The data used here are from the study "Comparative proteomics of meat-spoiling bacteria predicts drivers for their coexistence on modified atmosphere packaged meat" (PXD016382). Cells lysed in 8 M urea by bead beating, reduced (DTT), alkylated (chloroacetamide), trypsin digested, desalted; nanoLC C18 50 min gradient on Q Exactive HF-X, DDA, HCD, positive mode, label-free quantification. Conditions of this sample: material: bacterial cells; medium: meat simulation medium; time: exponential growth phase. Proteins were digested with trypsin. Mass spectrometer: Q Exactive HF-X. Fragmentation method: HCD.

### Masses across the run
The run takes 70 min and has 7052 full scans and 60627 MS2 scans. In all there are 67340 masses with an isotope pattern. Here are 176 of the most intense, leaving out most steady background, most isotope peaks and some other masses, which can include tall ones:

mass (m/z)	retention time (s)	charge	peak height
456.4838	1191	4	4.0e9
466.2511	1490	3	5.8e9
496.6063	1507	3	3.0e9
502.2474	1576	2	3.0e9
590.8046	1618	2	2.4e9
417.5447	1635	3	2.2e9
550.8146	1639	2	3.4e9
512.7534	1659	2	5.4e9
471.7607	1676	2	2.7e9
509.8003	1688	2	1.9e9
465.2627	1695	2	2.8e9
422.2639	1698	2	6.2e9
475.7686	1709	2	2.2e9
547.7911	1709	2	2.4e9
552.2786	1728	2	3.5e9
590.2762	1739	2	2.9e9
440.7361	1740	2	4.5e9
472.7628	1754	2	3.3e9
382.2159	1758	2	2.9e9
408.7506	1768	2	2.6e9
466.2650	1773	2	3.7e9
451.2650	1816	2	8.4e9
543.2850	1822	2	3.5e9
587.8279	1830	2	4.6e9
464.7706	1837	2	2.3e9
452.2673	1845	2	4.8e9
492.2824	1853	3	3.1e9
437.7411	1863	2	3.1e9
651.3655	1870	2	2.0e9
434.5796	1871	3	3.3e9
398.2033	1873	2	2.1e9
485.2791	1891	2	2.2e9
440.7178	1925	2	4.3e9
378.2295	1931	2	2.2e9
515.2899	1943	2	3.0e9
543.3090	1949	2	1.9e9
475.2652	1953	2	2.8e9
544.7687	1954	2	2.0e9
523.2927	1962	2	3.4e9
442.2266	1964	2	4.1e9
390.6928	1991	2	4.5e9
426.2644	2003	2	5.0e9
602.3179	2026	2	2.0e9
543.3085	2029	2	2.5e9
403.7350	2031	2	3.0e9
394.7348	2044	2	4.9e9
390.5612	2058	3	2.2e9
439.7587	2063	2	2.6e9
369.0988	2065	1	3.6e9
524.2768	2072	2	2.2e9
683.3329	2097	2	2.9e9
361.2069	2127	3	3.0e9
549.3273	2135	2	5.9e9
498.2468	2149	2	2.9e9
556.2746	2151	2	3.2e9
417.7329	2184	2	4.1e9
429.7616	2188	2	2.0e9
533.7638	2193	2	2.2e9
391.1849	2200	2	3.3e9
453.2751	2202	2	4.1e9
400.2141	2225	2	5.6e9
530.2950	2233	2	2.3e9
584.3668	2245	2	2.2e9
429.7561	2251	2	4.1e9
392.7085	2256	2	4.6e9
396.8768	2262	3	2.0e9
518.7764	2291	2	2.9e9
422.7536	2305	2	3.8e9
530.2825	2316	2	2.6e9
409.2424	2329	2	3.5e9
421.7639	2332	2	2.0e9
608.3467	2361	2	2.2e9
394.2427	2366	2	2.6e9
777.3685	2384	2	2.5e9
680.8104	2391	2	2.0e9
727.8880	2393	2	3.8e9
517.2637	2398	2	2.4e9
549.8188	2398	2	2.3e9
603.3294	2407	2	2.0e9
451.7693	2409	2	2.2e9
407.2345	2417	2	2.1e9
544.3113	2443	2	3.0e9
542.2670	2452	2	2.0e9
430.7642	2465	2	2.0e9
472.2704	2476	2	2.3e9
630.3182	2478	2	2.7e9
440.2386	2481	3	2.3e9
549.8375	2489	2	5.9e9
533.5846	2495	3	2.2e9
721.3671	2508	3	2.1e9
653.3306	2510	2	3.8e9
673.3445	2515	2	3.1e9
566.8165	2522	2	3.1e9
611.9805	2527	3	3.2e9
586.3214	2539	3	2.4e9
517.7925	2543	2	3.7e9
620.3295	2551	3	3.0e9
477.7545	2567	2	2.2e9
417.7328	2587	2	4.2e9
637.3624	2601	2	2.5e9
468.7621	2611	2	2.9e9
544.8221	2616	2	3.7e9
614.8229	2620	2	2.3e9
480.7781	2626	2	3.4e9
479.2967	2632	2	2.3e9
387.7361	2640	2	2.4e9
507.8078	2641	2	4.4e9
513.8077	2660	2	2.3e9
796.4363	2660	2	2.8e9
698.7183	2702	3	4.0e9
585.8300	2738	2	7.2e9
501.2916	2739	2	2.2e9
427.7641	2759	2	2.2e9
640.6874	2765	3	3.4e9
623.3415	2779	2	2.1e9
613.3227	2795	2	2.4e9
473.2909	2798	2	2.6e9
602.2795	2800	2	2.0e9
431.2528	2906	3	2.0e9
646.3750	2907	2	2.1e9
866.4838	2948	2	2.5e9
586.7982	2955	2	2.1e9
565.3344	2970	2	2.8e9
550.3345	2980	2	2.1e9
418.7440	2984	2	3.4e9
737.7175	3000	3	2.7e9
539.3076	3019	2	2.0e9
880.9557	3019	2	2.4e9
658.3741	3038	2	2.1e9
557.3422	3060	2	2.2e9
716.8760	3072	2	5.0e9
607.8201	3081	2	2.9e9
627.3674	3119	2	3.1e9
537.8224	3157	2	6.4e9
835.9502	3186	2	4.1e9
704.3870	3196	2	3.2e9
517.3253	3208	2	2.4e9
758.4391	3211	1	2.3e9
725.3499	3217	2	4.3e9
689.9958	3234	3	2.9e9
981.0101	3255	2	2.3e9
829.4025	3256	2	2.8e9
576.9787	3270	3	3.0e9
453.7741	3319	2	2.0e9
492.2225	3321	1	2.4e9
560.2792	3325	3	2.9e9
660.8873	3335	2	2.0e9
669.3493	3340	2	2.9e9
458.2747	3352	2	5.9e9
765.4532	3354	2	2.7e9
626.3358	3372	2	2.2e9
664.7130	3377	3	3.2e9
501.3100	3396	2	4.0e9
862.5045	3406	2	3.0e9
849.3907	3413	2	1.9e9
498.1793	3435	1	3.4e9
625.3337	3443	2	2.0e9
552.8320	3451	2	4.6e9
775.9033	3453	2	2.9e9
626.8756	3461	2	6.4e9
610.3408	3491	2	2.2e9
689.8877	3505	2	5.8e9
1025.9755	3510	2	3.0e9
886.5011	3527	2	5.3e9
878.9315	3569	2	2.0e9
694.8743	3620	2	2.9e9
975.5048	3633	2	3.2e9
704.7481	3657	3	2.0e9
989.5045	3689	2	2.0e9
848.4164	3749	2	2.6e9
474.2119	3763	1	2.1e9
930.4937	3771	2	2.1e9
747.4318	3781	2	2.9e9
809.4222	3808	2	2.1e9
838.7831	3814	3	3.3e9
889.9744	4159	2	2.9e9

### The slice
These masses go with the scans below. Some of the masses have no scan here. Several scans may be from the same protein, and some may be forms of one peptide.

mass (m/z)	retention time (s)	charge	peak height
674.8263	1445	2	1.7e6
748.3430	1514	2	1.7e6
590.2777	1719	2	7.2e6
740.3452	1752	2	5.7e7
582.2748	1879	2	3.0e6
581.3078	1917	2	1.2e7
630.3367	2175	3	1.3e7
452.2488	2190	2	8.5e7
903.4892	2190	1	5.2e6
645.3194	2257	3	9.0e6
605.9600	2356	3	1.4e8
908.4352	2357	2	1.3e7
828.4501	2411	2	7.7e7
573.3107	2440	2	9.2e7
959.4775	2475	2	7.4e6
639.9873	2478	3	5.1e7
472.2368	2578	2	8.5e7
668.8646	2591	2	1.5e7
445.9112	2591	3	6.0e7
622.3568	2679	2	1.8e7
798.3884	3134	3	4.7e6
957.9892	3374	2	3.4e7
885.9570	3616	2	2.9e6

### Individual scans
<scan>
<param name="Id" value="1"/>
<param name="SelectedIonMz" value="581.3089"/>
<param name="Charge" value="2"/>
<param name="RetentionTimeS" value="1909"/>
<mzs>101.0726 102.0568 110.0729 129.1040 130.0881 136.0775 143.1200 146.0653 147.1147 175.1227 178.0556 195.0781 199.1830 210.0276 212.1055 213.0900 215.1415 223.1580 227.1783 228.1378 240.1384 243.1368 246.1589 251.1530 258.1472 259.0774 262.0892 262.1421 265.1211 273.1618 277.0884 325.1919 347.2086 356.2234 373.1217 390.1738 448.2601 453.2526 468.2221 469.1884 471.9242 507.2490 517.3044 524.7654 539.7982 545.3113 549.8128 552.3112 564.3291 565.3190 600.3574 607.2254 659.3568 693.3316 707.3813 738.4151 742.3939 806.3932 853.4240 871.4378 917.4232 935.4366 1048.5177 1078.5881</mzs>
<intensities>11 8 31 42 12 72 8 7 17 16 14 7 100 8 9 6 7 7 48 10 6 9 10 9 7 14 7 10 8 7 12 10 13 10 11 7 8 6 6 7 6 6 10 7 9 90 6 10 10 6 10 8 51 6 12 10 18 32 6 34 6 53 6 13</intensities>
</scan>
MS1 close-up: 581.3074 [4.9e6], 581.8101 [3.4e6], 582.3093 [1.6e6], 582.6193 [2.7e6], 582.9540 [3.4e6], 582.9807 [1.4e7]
Fragment assignments: {"175.12": "y1", "246.16": "y2", "347.21": "y3", "448.26": "y4", "545.31": "y5", "273.16": "y5 2+", "659.36": "y6", "806.39": "y7", "935.44": "y8", "468.22": "y8 2+", "1048.52": "y9", "524.77": "y9 2+", "227.18": "b2", "356.22": "b3", "742.39": "y7-CH4SO", "871.44": "y8-CH4SO", "917.42": "y8-H2O", "199.18": "a2", "212.11": "int. NP", "215.14": "int. LE-CO", "243.14": "int. LE", "259.08": "int. EM[Oxidation]-H2O", "262.09": "int. M[Oxidation]N", "277.09": "int. EM[Oxidation]", "390.17": "int. LEM[Oxidation]", "102.06": "imm. E"}
Candidate sequences:
- LLEM[Oxidation]NPTTAR 0.99

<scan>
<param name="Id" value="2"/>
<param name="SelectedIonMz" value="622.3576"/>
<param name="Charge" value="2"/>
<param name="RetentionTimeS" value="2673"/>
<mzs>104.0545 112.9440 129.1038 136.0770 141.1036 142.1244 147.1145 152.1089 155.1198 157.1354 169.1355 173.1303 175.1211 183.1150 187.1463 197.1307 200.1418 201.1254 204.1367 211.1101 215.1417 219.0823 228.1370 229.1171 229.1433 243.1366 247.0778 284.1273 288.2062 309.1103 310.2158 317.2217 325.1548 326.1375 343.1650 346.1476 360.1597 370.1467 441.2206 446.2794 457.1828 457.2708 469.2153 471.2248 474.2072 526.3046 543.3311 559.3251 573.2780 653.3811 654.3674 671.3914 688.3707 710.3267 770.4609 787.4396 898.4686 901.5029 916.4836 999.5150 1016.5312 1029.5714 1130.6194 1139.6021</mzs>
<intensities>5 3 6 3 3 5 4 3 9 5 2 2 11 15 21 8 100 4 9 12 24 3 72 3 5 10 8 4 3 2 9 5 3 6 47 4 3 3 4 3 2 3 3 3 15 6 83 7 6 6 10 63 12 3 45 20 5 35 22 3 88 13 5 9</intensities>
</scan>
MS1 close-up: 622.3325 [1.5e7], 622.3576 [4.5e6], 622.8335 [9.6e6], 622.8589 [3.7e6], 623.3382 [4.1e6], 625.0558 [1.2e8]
Fragment assignments: {"147.11": "y1", "204.14": "y2", "317.22": "y3", "559.33": "y5", "688.37": "y6", "787.44": "y7", "916.48": "y8", "1029.57": "y9", "1130.62": "y10", "215.14": "b2", "457.27": "b4", "129.10": "y1-H2O", "898.47": "y8-H2O", "197.13": "b2-H2O", "310.22": "b3-H2O", "187.15": "a2"}
Candidate sequences:
- LTIEVENQIGK 0.99
Likely also present: NLDMVQPSAIR (2+), giving y1 175.12, b2 228.14, y2 288.21, b3 343.17, y4 446.28, b4 474.21, y5 543.33, b5 573.28, y6 671.39, y7 770.46, y8 901.50, y9 1016.53

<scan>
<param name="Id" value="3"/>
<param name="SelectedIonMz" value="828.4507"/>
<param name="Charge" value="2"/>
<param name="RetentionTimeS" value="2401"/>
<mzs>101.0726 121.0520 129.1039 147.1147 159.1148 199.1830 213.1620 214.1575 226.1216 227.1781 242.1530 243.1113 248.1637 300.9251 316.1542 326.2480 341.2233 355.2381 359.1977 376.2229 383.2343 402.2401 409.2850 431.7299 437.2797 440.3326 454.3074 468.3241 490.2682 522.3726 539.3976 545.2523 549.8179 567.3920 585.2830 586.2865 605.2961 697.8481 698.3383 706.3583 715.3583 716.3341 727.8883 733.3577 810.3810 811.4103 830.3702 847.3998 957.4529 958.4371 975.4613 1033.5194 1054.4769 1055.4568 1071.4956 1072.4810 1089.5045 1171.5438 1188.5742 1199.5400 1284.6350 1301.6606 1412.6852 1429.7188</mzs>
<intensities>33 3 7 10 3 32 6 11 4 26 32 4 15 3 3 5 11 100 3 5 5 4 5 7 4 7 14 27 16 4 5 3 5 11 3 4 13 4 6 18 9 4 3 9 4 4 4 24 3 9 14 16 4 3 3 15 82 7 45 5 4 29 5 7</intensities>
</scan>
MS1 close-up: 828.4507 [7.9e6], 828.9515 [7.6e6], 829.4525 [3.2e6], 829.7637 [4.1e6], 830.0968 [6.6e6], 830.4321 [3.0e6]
Fragment assignments: {"147.11": "y1", "248.16": "y2", "376.22": "y3", "490.27": "y4", "605.30": "y5", "733.36": "y6", "847.40": "y7", "975.46": "y8", "1089.50": "y9", "545.25": "y9 2+", "1188.57": "y10", "1301.66": "y11", "1429.72": "y12", "715.36": "y12 2+", "227.18": "b2", "355.24": "b3", "468.32": "b4", "567.39": "b5", "129.10": "y1-H2O", "359.20": "y3-NH3", "716.33": "y6-NH3", "830.37": "y7-NH3", "957.45": "y8-H2O", "958.44": "y8-NH3", "1071.50": "y9-H2O", "1072.48": "y9-NH3", "1171.54": "y10-NH3", "1284.64": "y11-NH3", "1412.69": "y12-NH3", "706.36": "y12-H2O 2+", "199.18": "a2", "539.40": "a5", "213.16": "int. LV", "214.16": "int. LQ-CO", "242.15": "int. LQ", "243.11": "int. NQ", "341.22": "int. QLV", "454.31": "int. LQLV", "101.07": "imm. Q"}
Candidate sequences:
- ILQLVNQNQDNQTK 0.99

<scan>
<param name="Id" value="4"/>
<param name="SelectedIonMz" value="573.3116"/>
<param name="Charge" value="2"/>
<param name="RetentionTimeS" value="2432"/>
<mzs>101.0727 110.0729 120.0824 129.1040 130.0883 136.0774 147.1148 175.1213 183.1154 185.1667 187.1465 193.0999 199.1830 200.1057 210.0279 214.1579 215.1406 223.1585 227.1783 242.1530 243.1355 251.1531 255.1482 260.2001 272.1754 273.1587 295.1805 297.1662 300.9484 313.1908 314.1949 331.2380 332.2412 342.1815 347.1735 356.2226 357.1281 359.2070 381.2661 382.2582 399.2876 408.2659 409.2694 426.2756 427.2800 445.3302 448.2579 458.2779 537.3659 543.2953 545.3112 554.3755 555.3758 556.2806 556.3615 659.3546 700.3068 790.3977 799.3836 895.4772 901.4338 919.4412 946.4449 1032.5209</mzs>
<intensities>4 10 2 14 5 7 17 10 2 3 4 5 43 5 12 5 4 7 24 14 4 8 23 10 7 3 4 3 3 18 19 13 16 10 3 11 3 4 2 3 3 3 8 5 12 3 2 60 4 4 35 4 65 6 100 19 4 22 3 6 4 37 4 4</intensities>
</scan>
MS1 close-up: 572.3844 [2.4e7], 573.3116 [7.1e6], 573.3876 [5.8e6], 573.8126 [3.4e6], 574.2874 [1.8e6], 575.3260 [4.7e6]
Compared with scan 1, the neutral mass is about 15.99 Da lighter. Recurring here: that scan's b2, b3, y1, y4, y5, y5 2+ and y6. Moved by the same mass: scan 1's y7 to 790.40, y8 to 919.44, y9 to 1032.52.
Fragment assignments: {"175.12": "y1", "448.26": "y4", "545.31": "y5", "273.16": "y5 2+", "659.35": "y6", "790.40": "y7", "919.44": "y8", "1032.52": "y9", "227.18": "b2", "356.22": "b3", "901.43": "y8-H2O", "199.18": "a2"}
Candidate sequences:
- LLEMNPTTAR 0.99

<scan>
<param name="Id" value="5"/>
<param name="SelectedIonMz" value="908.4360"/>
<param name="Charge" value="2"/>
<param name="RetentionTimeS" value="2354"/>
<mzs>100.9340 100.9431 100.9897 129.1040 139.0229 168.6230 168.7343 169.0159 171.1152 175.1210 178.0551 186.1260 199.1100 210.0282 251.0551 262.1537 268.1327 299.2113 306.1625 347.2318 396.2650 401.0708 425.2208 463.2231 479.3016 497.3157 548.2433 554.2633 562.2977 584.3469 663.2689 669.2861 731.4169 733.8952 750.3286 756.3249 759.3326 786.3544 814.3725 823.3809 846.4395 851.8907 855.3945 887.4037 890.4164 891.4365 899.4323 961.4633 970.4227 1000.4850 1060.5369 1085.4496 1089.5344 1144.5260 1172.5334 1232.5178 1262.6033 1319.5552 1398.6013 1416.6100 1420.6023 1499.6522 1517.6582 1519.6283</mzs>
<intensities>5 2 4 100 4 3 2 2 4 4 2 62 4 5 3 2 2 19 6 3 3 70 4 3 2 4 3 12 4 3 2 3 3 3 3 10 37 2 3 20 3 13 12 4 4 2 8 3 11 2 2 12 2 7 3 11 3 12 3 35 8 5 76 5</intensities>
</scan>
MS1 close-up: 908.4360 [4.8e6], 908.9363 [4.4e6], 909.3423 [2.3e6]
Fragment assignments: {"175.12": "y1", "262.15": "y2", "425.22": "y3", "554.26": "y4", "669.29": "y5", "756.32": "y6", "855.39": "y7", "970.42": "y8", "1085.45": "y9", "1232.52": "y10", "1319.56": "y11", "1420.60": "y12", "1517.66": "y13", "759.33": "y13 2+", "823.38": "y14 2+", "851.89": "y15 2+", "171.12": "b2", "299.21": "b3", "396.27": "b4", "497.32": "b5", "584.35": "b6", "731.42": "b7", "846.44": "b8", "1060.54": "b10", "1262.60": "b12", "1499.65": "y13-H2O", "750.33": "y13-H2O 2+", "814.37": "y14-H2O 2+", "479.30": "b5-H2O", "899.43": "parent-H2O 2+", "186.13": "int. GK", "199.11": "int. PT", "548.24": "int. PTSFD", "663.27": "int. PTSFDD"}
Candidate sequences:
- IGKPTSFDDVSDEYSR 0.99

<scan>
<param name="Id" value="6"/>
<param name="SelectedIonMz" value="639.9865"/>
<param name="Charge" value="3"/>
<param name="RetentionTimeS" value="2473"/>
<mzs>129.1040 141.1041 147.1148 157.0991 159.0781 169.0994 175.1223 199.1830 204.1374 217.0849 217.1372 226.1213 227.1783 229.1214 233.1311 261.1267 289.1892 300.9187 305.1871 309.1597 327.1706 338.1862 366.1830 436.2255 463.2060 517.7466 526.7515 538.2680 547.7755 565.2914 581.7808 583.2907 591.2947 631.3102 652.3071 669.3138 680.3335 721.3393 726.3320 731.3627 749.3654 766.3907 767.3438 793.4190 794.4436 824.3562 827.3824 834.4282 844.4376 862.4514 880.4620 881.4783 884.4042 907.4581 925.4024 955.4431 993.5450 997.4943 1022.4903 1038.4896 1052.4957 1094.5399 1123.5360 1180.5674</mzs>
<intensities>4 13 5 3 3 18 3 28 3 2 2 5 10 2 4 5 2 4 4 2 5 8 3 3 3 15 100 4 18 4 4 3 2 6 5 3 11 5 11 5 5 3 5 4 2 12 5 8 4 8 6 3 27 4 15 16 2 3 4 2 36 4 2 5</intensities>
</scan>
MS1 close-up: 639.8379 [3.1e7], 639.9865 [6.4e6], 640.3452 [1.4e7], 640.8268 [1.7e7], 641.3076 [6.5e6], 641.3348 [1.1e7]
Fragment assignments: {"147.11": "y1", "204.14": "y2", "305.19": "y3", "436.23": "y4", "652.31": "y6", "767.34": "y7", "824.36": "y8", "925.40": "y9", "463.21": "y9 2+", "1038.49": "y10", "880.46": "b8", "993.55": "b9", "129.10": "y1-H2O", "793.42": "y15-H2O 2+", "749.37": "b7-H2O", "862.45": "b8-H2O"}
Candidate sequences:
- EQGIHTTLITGDSEMTGK 0.90
Likely also present: VSPYIDQMATR (2+), giving y1 175.12, y6 721.34, y7 834.43, y8 997.49, y9 1094.54

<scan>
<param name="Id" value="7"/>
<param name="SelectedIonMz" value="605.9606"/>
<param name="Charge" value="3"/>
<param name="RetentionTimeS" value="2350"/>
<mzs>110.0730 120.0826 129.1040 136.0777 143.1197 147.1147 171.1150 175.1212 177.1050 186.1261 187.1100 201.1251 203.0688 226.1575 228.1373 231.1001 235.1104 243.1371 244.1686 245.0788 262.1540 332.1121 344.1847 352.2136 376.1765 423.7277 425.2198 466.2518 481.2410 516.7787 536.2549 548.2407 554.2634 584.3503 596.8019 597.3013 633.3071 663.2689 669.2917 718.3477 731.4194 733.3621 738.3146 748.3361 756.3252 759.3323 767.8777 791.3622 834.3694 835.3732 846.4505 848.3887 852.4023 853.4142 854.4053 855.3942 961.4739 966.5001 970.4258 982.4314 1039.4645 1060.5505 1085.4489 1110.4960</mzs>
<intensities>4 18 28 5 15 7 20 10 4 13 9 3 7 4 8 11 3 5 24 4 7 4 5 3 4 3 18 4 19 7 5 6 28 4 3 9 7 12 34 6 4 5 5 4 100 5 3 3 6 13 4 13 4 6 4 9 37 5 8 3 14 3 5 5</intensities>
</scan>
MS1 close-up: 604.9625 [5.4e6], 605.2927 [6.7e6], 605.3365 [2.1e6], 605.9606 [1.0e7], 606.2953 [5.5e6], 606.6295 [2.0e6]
The same neutral mass as scan 5, in a different charge state and at about the same time. Recurring here: scan 5's y3, y4, y5, y6, y7, y8, y9 and y13 2+.
Fragment assignments: {"175.12": "y1", "262.15": "y2", "425.22": "y3", "554.26": "y4", "669.29": "y5", "756.33": "y6", "855.39": "y7", "970.43": "y8", "1085.45": "y9", "759.33": "y13 2+", "171.12": "b2", "584.35": "b6", "731.42": "b7", "846.45": "b8", "423.73": "b8 2+", "961.47": "b9", "481.24": "b9 2+", "1060.55": "b10", "536.25": "y4-H2O", "738.31": "y6-H2O", "143.12": "a2", "186.13": "int. GK", "187.11": "int. VS", "203.07": "int. SD", "226.16": "int. KP", "235.11": "int. SF", "245.08": "int. DE", "332.11": "int. SDE", "548.24": "int. PTSFD", "663.27": "int. PTSFDD", "120.08": "imm. F", "136.08": "imm. Y"}
Candidate sequences:
- IGKPTSFDDVSDEYSR 0.99

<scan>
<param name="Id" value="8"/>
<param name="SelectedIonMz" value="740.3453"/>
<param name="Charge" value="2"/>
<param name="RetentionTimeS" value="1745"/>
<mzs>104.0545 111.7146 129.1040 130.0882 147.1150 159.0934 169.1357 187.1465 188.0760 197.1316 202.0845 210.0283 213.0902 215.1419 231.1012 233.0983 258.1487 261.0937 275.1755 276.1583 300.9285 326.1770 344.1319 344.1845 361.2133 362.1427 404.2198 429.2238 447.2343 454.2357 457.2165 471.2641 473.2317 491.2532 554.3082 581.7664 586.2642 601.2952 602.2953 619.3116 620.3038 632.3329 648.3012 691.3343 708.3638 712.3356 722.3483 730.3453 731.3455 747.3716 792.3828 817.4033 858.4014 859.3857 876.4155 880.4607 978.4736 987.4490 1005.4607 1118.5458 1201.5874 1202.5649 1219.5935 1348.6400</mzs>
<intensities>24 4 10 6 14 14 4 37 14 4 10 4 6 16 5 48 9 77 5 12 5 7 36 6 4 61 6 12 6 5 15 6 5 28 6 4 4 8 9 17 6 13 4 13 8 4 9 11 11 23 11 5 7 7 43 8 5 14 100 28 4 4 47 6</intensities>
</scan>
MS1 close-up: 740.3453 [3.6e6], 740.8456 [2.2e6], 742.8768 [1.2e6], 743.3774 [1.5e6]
Fragment assignments: {"147.12": "y1", "276.16": "y2", "404.22": "y3", "491.25": "y4", "619.31": "y5", "747.37": "y6", "876.42": "y7", "1005.46": "y8", "1118.55": "y9", "1219.59": "y10", "1348.64": "y11", "261.09": "b2", "362.14": "b3", "129.10": "y1-H2O", "130.09": "y1-NH3", "258.15": "y2-H2O", "601.30": "y5-H2O", "730.35": "y6-NH3", "858.40": "y7-H2O", "859.39": "y7-NH3", "987.45": "y8-H2O", "1201.59": "y10-H2O", "1202.56": "y10-NH3", "344.13": "b3-H2O", "457.22": "b4-H2O", "586.26": "b5-H2O", "233.10": "a2", "731.35": "parent-H2O 2+", "187.15": "int. TI-CO", "197.13": "int. TI-H2O", "213.09": "int. ET-H2O", "215.14": "int. TI", "231.10": "int. ET", "326.18": "int. ETI-H2O", "344.18": "int. ETI", "473.23": "int. ETIE", "104.05": "imm. M"}
Candidate sequences:
- METIEEQQSQEK 0.99

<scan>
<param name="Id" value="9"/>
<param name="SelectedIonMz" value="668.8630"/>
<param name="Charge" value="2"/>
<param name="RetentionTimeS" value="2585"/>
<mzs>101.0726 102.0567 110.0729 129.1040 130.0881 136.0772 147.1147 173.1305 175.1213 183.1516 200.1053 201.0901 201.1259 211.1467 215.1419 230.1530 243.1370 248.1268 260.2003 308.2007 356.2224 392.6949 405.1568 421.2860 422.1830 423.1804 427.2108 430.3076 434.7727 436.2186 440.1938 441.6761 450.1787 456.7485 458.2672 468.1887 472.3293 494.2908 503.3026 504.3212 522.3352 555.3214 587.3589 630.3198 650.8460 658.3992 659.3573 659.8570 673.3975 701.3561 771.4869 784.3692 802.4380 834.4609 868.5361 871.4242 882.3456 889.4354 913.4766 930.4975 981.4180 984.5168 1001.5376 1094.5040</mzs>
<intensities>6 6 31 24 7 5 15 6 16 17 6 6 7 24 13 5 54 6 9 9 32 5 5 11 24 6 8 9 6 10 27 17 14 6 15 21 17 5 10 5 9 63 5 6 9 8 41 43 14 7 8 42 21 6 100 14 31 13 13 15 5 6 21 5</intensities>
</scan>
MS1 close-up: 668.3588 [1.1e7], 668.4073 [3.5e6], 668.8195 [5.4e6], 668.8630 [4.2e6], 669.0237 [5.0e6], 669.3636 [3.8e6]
Fragment assignments: {"175.12": "y1", "472.33": "y4", "587.36": "y5", "658.40": "y6", "771.49": "y7", "868.54": "y8", "434.77": "y8 2+", "503.30": "y9 2+", "468.19": "b4", "494.29": "y9-H2O 2+", "450.18": "b4-H2O", "102.06": "a1", "440.19": "a4", "659.36": "parent-H2O 2+", "659.86": "parent-NH3 2+", "110.07": "imm. H"}
Candidate sequences:
- ESNHPLADAILR isolated at M+1 0.99

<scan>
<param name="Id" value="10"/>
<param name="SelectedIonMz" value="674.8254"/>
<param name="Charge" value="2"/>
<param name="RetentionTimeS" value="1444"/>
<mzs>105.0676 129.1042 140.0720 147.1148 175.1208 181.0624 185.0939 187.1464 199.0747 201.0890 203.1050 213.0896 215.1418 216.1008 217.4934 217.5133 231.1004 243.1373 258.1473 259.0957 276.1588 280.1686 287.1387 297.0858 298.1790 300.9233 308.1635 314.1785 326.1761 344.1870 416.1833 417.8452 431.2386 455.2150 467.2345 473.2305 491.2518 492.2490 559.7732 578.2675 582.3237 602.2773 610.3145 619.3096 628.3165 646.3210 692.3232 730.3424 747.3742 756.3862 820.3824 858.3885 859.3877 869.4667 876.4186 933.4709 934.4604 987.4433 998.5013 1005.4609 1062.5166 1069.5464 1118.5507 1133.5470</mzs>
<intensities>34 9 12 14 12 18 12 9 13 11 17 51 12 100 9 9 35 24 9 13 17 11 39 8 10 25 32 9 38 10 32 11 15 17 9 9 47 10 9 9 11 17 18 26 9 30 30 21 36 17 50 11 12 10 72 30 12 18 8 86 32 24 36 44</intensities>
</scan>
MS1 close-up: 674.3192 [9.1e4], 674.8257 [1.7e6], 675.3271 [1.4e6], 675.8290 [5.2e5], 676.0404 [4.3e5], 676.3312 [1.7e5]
Against scan 8, the neutral mass is about 131.04 Da lighter. Recurring here: scan 8's y1, y2, y4, y5, y6, y7, y8 and y9. Moved by the same mass: that scan's b3 to 231.10 (b2 here).
Fragment assignments: {"147.11": "y1", "276.16": "y2", "491.25": "y4", "619.31": "y5", "747.37": "y6", "876.42": "y7", "1005.46": "y8", "1118.55": "y9", "559.77": "y9 2+", "231.10": "b2", "344.19": "b3", "473.23": "b4", "602.28": "b5", "858.39": "b7", "129.10": "y1-H2O", "258.15": "y2-H2O", "730.34": "y6-NH3", "859.39": "y7-NH3", "987.44": "y8-H2O", "213.09": "b2-H2O", "326.18": "b3-H2O", "455.22": "b4-H2O", "203.11": "a2", "187.15": "int. TI-CO", "215.14": "int. TI", "243.14": "int. IE", "259.10": "int. EE"}
Candidate sequences:
- ETIEEQQSQEK 0.99
Likely also present: SQAEIQNM[Oxidation]QQR (2+), giving y1 175.12, b2 216.10, b3 287.14, b4 416.18, y3 431.24, y5 692.32, y6 820.38, y7 933.47, y8 1062.52, y9 1133.55

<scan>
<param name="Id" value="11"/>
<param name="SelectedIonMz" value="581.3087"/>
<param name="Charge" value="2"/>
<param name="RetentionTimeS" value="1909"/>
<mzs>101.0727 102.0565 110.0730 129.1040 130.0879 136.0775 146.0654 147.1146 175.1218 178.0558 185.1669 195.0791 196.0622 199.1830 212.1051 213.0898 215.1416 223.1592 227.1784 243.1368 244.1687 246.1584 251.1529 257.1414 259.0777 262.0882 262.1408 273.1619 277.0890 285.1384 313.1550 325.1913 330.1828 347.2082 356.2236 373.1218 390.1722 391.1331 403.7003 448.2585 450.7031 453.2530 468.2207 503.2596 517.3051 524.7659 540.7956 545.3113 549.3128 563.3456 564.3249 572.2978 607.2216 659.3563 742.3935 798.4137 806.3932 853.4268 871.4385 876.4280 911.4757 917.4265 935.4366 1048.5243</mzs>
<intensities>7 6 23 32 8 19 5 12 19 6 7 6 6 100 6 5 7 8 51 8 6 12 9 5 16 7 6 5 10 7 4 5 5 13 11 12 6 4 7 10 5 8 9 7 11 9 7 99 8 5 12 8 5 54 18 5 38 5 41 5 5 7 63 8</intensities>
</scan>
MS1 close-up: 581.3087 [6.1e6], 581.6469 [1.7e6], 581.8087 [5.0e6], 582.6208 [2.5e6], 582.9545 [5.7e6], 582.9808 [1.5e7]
The same precursor as scan 1 and at about the same time. The peaks in common include scan 1's y5, y5 2+, y6, y7, y8, y8 2+, y9 and y9 2+.
Fragment assignments: {"175.12": "y1", "246.16": "y2", "347.21": "y3", "448.26": "y4", "545.31": "y5", "273.16": "y5 2+", "659.36": "y6", "330.18": "y6 2+", "806.39": "y7", "403.70": "y7 2+", "935.44": "y8", "468.22": "y8 2+", "1048.52": "y9", "524.77": "y9 2+", "227.18": "b2", "356.22": "b3", "503.26": "b4", "742.39": "y7-CH4SO", "871.44": "y8-CH4SO", "917.43": "y8-H2O", "199.18": "a2", "572.30": "parent-H2O 2+", "212.11": "int. NP", "215.14": "int. LE-CO", "243.14": "int. LE", "259.08": "int. EM[Oxidation]-H2O", "262.09": "int. M[Oxidation]N", "277.09": "int. EM[Oxidation]", "313.16": "int. NPT", "373.12": "int. EM[Oxidation]N-H2O", "390.17": "int. LEM[Oxidation]", "391.13": "int. EM[Oxidation]N", "102.06": "imm. E"}
Candidate sequences:
- LLEM[Oxidation]NPTTAR 0.99

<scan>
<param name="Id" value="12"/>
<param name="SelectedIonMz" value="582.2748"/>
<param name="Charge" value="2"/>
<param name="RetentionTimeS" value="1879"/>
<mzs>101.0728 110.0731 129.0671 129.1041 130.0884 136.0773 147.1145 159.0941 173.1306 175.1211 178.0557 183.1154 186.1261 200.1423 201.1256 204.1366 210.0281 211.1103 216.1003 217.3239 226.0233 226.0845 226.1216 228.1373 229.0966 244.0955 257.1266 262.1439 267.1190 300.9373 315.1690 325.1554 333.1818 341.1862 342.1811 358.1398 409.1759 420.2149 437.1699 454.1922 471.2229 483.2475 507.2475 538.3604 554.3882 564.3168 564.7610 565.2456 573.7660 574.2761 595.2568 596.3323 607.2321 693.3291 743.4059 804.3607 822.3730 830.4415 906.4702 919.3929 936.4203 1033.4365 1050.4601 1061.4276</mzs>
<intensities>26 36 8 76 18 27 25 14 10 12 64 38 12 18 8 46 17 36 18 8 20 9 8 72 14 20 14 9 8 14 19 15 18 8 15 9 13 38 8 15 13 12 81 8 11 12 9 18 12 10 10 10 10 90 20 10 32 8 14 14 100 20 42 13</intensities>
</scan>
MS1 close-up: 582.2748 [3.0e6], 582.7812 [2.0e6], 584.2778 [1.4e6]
Fragment assignments: {"147.11": "y1", "204.14": "y2", "333.18": "y3", "420.21": "y4", "507.25": "y5", "693.33": "y6", "822.37": "y7", "936.42": "y8", "1050.46": "y9", "228.14": "b2", "342.18": "b3", "471.22": "b4", "129.10": "y1-H2O", "130.09": "y1-NH3", "186.13": "y2-H2O", "315.17": "y3-H2O", "804.36": "y7-H2O", "919.39": "y8-NH3", "1033.44": "y9-NH3", "211.11": "b2-NH3", "325.16": "b3-NH3", "200.14": "a2", "573.77": "parent-NH3 2+", "216.10": "int. NE-CO", "226.08": "int. NE-H2O", "229.10": "int. NN", "244.10": "int. NE", "358.14": "int. NNE", "159.09": "imm. W"}
Candidate sequences:
- LNNEWSSEGK 0.99

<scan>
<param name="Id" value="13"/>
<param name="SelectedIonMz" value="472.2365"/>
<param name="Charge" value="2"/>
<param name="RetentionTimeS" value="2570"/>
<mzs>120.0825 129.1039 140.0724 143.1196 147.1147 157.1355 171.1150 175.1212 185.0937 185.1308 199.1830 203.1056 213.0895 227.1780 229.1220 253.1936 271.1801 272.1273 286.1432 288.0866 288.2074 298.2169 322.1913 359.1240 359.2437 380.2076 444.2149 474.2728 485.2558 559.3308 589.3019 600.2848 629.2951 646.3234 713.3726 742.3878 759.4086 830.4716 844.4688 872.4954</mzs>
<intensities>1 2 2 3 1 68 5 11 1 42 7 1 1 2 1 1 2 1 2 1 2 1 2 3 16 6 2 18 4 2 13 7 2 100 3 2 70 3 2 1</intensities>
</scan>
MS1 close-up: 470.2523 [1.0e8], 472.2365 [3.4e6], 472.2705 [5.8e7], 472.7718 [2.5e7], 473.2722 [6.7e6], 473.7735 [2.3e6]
Fragment assignments: {"175.12": "y1", "322.19": "y2", "485.26": "y3", "600.28": "y4", "713.37": "y5", "213.09": "b2-H2O", "203.11": "a2", "120.08": "imm. F"}
Candidate sequences:
- ETIDYFR 0.90

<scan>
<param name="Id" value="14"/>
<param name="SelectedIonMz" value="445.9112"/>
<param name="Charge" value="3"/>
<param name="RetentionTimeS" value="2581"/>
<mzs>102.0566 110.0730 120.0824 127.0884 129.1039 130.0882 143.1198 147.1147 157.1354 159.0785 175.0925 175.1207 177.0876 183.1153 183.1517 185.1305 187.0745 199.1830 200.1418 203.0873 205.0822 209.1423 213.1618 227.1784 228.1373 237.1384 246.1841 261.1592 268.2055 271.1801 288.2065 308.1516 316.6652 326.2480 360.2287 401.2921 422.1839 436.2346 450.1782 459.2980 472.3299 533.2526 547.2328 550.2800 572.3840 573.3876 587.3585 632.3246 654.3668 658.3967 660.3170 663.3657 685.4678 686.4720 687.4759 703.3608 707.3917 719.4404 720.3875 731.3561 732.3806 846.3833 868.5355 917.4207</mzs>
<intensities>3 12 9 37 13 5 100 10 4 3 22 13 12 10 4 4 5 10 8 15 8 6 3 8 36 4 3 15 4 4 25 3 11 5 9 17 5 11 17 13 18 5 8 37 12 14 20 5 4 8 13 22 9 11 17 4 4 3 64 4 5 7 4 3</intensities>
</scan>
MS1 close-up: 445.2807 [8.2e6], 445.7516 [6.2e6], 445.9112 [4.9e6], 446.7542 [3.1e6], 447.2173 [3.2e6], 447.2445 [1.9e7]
Fragment assignments: {"175.12": "y1", "288.21": "y2", "401.29": "y3", "472.33": "y4", "587.36": "y5", "658.40": "y6", "868.54": "y8", "271.18": "y2-NH3", "450.18": "b4-H2O", "547.23": "b5-H2O", "660.32": "b6-H2O", "731.36": "b7-H2O", "846.38": "b8-H2O", "917.42": "b9-H2O", "102.06": "a1", "110.07": "imm. H"}
Candidate sequences:
- ESNHPLADAILR 0.99

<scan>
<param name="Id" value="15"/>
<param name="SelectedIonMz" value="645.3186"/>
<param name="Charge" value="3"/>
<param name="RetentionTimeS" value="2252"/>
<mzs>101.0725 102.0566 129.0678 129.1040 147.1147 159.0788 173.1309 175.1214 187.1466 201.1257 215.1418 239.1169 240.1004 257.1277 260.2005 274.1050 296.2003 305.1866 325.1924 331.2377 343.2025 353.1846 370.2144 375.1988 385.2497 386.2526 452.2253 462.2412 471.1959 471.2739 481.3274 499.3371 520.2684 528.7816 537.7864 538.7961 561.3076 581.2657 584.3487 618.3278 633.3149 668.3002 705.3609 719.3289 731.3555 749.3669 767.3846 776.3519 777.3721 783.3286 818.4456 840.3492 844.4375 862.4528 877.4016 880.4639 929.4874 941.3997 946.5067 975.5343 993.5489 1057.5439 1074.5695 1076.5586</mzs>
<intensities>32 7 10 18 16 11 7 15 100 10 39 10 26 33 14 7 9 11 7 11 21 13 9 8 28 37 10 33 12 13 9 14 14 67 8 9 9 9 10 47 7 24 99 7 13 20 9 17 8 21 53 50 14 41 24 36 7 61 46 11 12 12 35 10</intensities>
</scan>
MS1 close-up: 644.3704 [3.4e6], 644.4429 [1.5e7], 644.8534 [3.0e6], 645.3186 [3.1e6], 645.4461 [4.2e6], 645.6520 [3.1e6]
Relative to scan 6, this peptide measures about 16.00 Da heavier. Shared peaks include that scan's b8, b9, y1 and y3. Shifted by that mass: scan 6's y4 to 452.23, y6 to 668.30, y7 to 783.33, y8 to 840.35, y9 to 941.40.
Fragment assignments: {"147.11": "y1", "305.19": "y3", "452.23": "y4", "581.27": "y5", "668.30": "y6", "783.33": "y7", "840.35": "y8", "941.40": "y9", "767.38": "b7", "880.46": "b8", "993.55": "b9", "129.10": "y1-H2O", "719.33": "y7-CH4SO", "776.35": "y8-CH4SO", "877.40": "y9-CH4SO", "240.10": "b2-H2O", "749.37": "b7-H2O", "862.45": "b8-H2O", "975.53": "b9-H2O", "538.80": "b10-H2O 2+", "102.06": "a1", "274.11": "int. TGD", "385.25": "int. LITG", "101.07": "imm. Q"}
Candidate sequences:
- EQGIHTTLITGDSEM[Oxidation]TGK 0.99
Likely also present: TIQQLSGVSAER (2+), giving y1 175.12, b2 215.14, b3 343.20, y5 561.31, b5 584.35, y6 618.33, y7 705.36, y8 818.45, y9 946.51, y10 1074.57

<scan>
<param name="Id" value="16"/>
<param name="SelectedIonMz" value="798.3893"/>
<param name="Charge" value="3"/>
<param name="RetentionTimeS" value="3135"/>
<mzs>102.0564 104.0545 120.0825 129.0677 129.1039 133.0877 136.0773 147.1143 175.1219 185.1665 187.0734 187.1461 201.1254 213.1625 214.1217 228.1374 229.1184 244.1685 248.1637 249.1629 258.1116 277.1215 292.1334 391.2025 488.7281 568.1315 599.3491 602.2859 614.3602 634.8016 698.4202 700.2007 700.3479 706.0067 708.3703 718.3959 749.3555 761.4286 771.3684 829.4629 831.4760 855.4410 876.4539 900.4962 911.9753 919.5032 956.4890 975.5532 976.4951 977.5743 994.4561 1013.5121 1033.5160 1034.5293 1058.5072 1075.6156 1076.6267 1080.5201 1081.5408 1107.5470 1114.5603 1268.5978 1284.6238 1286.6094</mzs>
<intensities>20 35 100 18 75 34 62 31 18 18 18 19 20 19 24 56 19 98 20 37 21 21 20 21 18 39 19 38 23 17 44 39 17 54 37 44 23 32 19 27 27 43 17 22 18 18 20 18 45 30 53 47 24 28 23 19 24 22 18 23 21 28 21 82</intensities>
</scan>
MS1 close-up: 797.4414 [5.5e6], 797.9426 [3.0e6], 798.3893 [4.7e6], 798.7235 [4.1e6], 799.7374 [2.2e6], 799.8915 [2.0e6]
Fragment assignments: {"147.11": "y1", "248.16": "y2", "708.37": "y6", "855.44": "y7", "956.49": "y8", "1013.51": "y9", "1114.56": "y10", "1286.61": "y12", "700.35": "y13 2+", "602.29": "b6", "749.36": "b7", "994.46": "b10", "1107.55": "b11", "129.10": "y1-H2O", "1268.60": "y12-H2O", "634.80": "y12-H2O 2+", "488.73": "b10-H2O 2+", "292.13": "int. FGS", "391.20": "int. VFGS", "102.06": "imm. E", "104.05": "imm. M", "120.08": "imm. F"}
Candidate sequences:
- SKGDDVFGSTIN[Deamidated]GTGTFTMEVTK 0.90

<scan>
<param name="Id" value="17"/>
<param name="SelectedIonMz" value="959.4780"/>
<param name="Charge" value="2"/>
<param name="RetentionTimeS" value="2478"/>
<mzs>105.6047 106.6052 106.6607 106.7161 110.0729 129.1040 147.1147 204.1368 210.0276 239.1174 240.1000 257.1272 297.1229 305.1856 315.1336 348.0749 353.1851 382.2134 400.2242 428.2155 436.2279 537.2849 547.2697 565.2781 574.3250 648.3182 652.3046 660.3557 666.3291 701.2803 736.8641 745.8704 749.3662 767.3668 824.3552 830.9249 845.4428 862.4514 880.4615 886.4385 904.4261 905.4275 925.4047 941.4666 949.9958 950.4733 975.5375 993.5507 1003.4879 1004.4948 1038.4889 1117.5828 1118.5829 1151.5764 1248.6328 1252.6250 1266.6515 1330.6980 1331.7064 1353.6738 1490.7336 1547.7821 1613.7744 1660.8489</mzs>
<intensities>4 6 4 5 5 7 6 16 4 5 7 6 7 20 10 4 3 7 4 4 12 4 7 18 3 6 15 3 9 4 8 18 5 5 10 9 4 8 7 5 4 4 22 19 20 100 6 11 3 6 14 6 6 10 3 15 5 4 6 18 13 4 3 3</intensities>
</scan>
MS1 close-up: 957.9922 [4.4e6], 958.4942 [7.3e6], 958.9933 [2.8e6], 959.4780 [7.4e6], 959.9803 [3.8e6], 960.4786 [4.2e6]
The same neutral mass as scan 6, in a different charge state and at about the same time. Shared peaks include scan 6's y1, y2, y3, y4, y6, y8, y9 and y10.
Fragment assignments: {"147.11": "y1", "204.14": "y2", "305.19": "y3", "436.23": "y4", "652.30": "y6", "824.36": "y8", "925.40": "y9", "1038.49": "y10", "1151.58": "y11", "1252.63": "y12", "1490.73": "y14", "745.87": "y14 2+", "1660.85": "y16", "830.92": "y16 2+", "315.13": "b3", "428.22": "b4", "565.28": "b5", "666.33": "b6", "880.46": "b8", "993.55": "b9", "1266.65": "b12", "1353.67": "b13", "1613.77": "b15", "129.10": "y1-H2O", "736.86": "y14-H2O 2+", "886.44": "y17-NH3 2+", "240.10": "b2-H2O", "297.12": "b3-H2O", "547.27": "b5-H2O", "648.32": "b6-H2O", "749.37": "b7-H2O", "862.45": "b8-H2O", "975.54": "b9-H2O", "1248.63": "b12-H2O", "400.22": "a4", "537.28": "a5", "950.47": "parent-H2O 2+", "239.12": "int. HT", "110.07": "imm. H"}
Candidate sequences:
- EQGIHTTLITGDSEMTGK 0.99

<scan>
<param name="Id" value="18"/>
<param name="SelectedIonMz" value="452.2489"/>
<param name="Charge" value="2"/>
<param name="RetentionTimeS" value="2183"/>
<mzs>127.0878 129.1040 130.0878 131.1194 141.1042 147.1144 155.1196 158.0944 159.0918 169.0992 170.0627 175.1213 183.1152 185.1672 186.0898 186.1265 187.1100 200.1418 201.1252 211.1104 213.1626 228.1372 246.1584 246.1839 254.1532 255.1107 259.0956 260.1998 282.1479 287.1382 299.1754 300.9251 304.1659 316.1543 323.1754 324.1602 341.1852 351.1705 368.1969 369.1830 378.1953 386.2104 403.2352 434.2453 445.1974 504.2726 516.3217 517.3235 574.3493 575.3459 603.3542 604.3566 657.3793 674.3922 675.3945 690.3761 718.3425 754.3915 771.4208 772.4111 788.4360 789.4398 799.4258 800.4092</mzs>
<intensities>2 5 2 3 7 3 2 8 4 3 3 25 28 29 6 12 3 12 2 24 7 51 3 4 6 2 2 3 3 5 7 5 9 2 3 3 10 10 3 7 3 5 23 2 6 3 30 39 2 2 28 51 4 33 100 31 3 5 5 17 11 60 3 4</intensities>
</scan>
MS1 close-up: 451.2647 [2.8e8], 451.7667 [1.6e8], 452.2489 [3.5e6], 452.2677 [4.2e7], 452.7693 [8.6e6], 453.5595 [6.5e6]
Fragment assignments: {"147.11": "y1", "260.20": "y2", "575.35": "y5", "690.38": "y6", "789.44": "y7", "129.10": "y1-H2O", "130.09": "y1-NH3", "772.41": "y7-NH3", "186.13": "a2"}
Candidate sequences:
- NVDVSELK 0.99
Likely also present: LNASLVER (2+), giving y1 175.12, b2 228.14, b3 299.18, y2 304.17, b4 386.21, y3 403.24, y4 516.32, y5 603.35, y6 674.39, y7 788.44

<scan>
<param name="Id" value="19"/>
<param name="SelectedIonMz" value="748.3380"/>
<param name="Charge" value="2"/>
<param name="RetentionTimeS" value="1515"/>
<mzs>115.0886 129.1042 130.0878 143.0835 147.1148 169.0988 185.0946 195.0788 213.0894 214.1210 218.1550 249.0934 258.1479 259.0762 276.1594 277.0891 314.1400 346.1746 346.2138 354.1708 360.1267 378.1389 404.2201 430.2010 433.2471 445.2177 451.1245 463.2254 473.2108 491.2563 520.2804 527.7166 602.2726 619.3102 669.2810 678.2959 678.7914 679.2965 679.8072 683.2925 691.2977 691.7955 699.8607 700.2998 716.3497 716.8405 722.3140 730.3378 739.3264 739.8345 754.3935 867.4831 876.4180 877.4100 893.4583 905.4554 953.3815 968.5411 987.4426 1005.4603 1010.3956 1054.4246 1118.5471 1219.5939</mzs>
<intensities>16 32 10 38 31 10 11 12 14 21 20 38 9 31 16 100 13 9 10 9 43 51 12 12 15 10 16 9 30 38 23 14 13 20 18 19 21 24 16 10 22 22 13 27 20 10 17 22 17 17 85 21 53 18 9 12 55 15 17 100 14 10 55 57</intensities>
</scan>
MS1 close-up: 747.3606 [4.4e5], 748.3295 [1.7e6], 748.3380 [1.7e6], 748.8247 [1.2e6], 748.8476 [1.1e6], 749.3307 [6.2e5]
Compared with scan 8, this peptide measures about 15.99 Da heavier. The peaks in common include that scan's y2, y3, y4, y5, y7, y8, y9 and y10.
Fragment assignments: {"147.11": "y1", "276.16": "y2", "404.22": "y3", "491.26": "y4", "619.31": "y5", "876.42": "y7", "1005.46": "y8", "1118.55": "y9", "1219.59": "y10", "277.09": "b2", "378.14": "b3", "129.10": "y1-H2O", "130.09": "y1-NH3", "258.15": "y2-H2O", "430.20": "y7-NH3 2+", "987.44": "y8-H2O", "213.09": "b2-CH4SO", "259.08": "b2-H2O", "314.14": "b3-CH4SO", "360.13": "b3-H2O", "473.21": "b4-H2O", "249.09": "a2", "739.83": "parent-NH3 2+"}
Candidate sequences:
- M[Oxidation]ETIEEQQSQEK 0.90

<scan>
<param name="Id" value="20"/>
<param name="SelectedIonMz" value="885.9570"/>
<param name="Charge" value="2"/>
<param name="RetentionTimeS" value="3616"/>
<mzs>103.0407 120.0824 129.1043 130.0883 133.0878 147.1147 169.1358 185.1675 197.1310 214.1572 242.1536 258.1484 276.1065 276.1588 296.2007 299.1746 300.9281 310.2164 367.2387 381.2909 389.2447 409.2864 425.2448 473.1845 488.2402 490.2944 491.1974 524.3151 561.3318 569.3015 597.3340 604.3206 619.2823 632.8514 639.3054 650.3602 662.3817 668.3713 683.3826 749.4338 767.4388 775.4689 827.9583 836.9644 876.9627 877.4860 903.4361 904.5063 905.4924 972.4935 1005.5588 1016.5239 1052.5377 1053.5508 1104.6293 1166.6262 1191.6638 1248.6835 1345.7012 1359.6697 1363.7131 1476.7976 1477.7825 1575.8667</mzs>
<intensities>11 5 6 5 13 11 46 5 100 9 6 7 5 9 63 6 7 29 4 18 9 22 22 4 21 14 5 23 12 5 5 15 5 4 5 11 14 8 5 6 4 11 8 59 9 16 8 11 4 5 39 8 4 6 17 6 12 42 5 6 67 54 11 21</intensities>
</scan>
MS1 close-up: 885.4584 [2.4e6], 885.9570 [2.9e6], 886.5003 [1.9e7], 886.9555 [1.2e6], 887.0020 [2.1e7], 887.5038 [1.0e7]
Fragment assignments: {"147.11": "y1", "488.24": "y4", "619.28": "y5", "903.44": "y8", "1016.52": "y9", "1359.67": "y12", "242.15": "b2", "299.17": "b3", "129.10": "y1-H2O", "130.09": "y1-NH3", "639.31": "b6-NH3", "1363.71": "b13-NH3", "214.16": "a2", "876.96": "parent-H2O 2+"}
Candidate sequences:
- QLGIDEVIANVMPEDK 0.85
- something else 0.15
Likely also present: VPVIDGSVTELTATLEK (2+), giving b2 197.13, y2 276.16, b3 296.20, y3 389.24, b4 409.29, y4 490.29, b5 524.32, y5 561.33, y6 662.38, b7 668.37, b8 767.44, y7 775.47, y8 904.51, y9 1005.56, y10 1104.63, y11 1191.66, y12 1248.68, y14 1476.80, y15 1575.87

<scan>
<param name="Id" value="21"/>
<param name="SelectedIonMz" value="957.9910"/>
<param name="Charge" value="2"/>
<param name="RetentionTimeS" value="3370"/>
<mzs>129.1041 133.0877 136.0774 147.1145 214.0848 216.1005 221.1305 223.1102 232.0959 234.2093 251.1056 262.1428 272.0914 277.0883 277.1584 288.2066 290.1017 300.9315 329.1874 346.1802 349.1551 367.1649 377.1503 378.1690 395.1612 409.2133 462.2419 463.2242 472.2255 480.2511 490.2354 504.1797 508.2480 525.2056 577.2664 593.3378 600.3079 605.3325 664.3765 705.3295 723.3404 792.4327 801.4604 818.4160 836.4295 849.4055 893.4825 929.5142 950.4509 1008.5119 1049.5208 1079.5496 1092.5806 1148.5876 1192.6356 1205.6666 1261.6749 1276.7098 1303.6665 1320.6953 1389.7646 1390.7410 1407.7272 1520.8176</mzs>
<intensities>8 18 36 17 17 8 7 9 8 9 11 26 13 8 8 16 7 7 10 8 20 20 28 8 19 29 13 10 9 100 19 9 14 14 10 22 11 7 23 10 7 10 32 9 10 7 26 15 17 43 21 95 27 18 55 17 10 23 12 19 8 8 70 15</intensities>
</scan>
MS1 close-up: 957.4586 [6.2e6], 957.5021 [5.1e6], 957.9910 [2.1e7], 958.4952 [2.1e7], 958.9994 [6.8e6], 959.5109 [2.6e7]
Fragment assignments: {"147.11": "y1", "262.14": "y2", "409.21": "y3", "480.25": "y4", "593.34": "y5", "664.38": "y6", "792.43": "y7", "893.48": "y8", "1008.51": "y9", "1079.55": "y10", "1192.64": "y11", "1320.70": "y12", "1407.73": "y13", "1520.82": "y14", "232.10": "b3", "395.16": "b4", "508.25": "b5", "723.34": "b7", "836.43": "b8", "129.10": "y1-H2O", "462.24": "y4-H2O", "463.22": "y4-NH3", "1303.67": "y12-NH3", "214.08": "b3-H2O", "377.15": "b4-H2O", "490.24": "b5-H2O", "577.27": "b6-H2O", "705.33": "b7-H2O", "818.42": "b8-H2O", "367.16": "a4", "216.10": "int. SQ", "223.11": "int. SY-CO", "251.11": "int. SY", "277.16": "int. YL", "329.19": "int. LSQ", "136.08": "imm. Y"}
Candidate sequences:
- GSSYLSQLADTQAIAFDK 0.99

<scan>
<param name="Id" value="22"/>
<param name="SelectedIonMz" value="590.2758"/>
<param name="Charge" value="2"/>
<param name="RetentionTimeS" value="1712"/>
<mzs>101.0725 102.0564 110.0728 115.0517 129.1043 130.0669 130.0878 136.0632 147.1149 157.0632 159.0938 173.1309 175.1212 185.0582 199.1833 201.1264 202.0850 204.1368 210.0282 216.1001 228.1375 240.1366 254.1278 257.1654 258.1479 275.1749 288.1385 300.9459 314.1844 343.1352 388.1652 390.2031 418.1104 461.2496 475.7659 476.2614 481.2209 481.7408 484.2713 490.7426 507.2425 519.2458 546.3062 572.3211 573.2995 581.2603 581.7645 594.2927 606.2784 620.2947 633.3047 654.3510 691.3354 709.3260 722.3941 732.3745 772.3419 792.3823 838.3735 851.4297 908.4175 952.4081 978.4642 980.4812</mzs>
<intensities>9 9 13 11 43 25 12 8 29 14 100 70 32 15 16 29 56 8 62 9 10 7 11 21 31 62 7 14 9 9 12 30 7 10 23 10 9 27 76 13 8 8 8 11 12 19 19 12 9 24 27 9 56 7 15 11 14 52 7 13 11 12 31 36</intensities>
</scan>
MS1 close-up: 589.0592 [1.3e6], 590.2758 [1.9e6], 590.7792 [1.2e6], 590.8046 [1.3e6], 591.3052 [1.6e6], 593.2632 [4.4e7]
Compared with scan 12, the neutral mass is about 16.00 Da heavier. Recurring here: scan 12's b2, y1, y2 and y5. Moved by the same mass: that scan's y6 to 709.33, y7 to 838.37, y8 to 952.41.
Fragment assignments: {"147.11": "y1", "204.14": "y2", "507.24": "y5", "254.13": "y5 2+", "709.33": "y6", "838.37": "y7", "952.41": "y8", "228.14": "b2", "129.10": "y1-H2O", "130.09": "y1-NH3", "314.18": "a3", "581.76": "parent-NH3 2+", "102.06": "imm. E", "159.09": "imm. W"}
Candidate sequences:
- LNNEW[Oxidation]SSEGK 0.75
- something else 0.25

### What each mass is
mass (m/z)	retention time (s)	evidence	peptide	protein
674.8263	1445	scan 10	ETIEEQQSQEK	cadA
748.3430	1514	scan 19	M[Oxidation]ETIEEQQSQEK	cadA
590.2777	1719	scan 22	LNNEW[Oxidation]SSEGK (uncertain)	cadA, if the peptide is right
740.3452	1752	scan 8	METIEEQQSQEK	cadA
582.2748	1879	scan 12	LNNEWSSEGK	cadA
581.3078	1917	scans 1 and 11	LLEM[Oxidation]NPTTAR	cadA
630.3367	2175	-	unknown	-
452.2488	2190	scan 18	NVDVSELK	cadA
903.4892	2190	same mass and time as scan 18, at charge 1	NVDVSELK	cadA
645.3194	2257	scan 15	EQGIHTTLITGDSEM[Oxidation]TGK	cadA
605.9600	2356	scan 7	IGKPTSFDDVSDEYSR	cadA
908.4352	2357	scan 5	IGKPTSFDDVSDEYSR	cadA
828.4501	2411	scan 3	ILQLVNQNQDNQTK	cadA
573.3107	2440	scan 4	LLEMNPTTAR	cadA
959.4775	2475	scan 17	EQGIHTTLITGDSEMTGK	cadA
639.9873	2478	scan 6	EQGIHTTLITGDSEMTGK	cadA
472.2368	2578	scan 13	ETIDYFR	cadA
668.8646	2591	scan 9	ESNHPLADAILR isolated at M+1	cadA
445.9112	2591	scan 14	ESNHPLADAILR	cadA
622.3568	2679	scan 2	LTIEVENQIGK	cadA
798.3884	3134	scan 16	SKGDDVFGSTIN[Deamidated]GTGTFTMEVTK	cadA
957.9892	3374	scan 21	GSSYLSQLADTQAIAFDK	cadA
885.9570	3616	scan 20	QLGIDEVIANVMPEDK	cadA

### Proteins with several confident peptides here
- Scans 1, 2, 3, 4, 5, 6, 7, 8, 9, 10, 11, 12, 13, 14, 15, 16, 17, 18, 19, 20 and 21: 14 peptides of Cadmium-translocating P-type ATPase (cadA, A0ABS7V426). These scans cover residues 1-12, 136-145, 155-162, 203-225, 235-248, 326-343, 378-389, 397-407, 420-445, 472-496 and 501-516 of its 645 residues. Scan 22 may belong here too.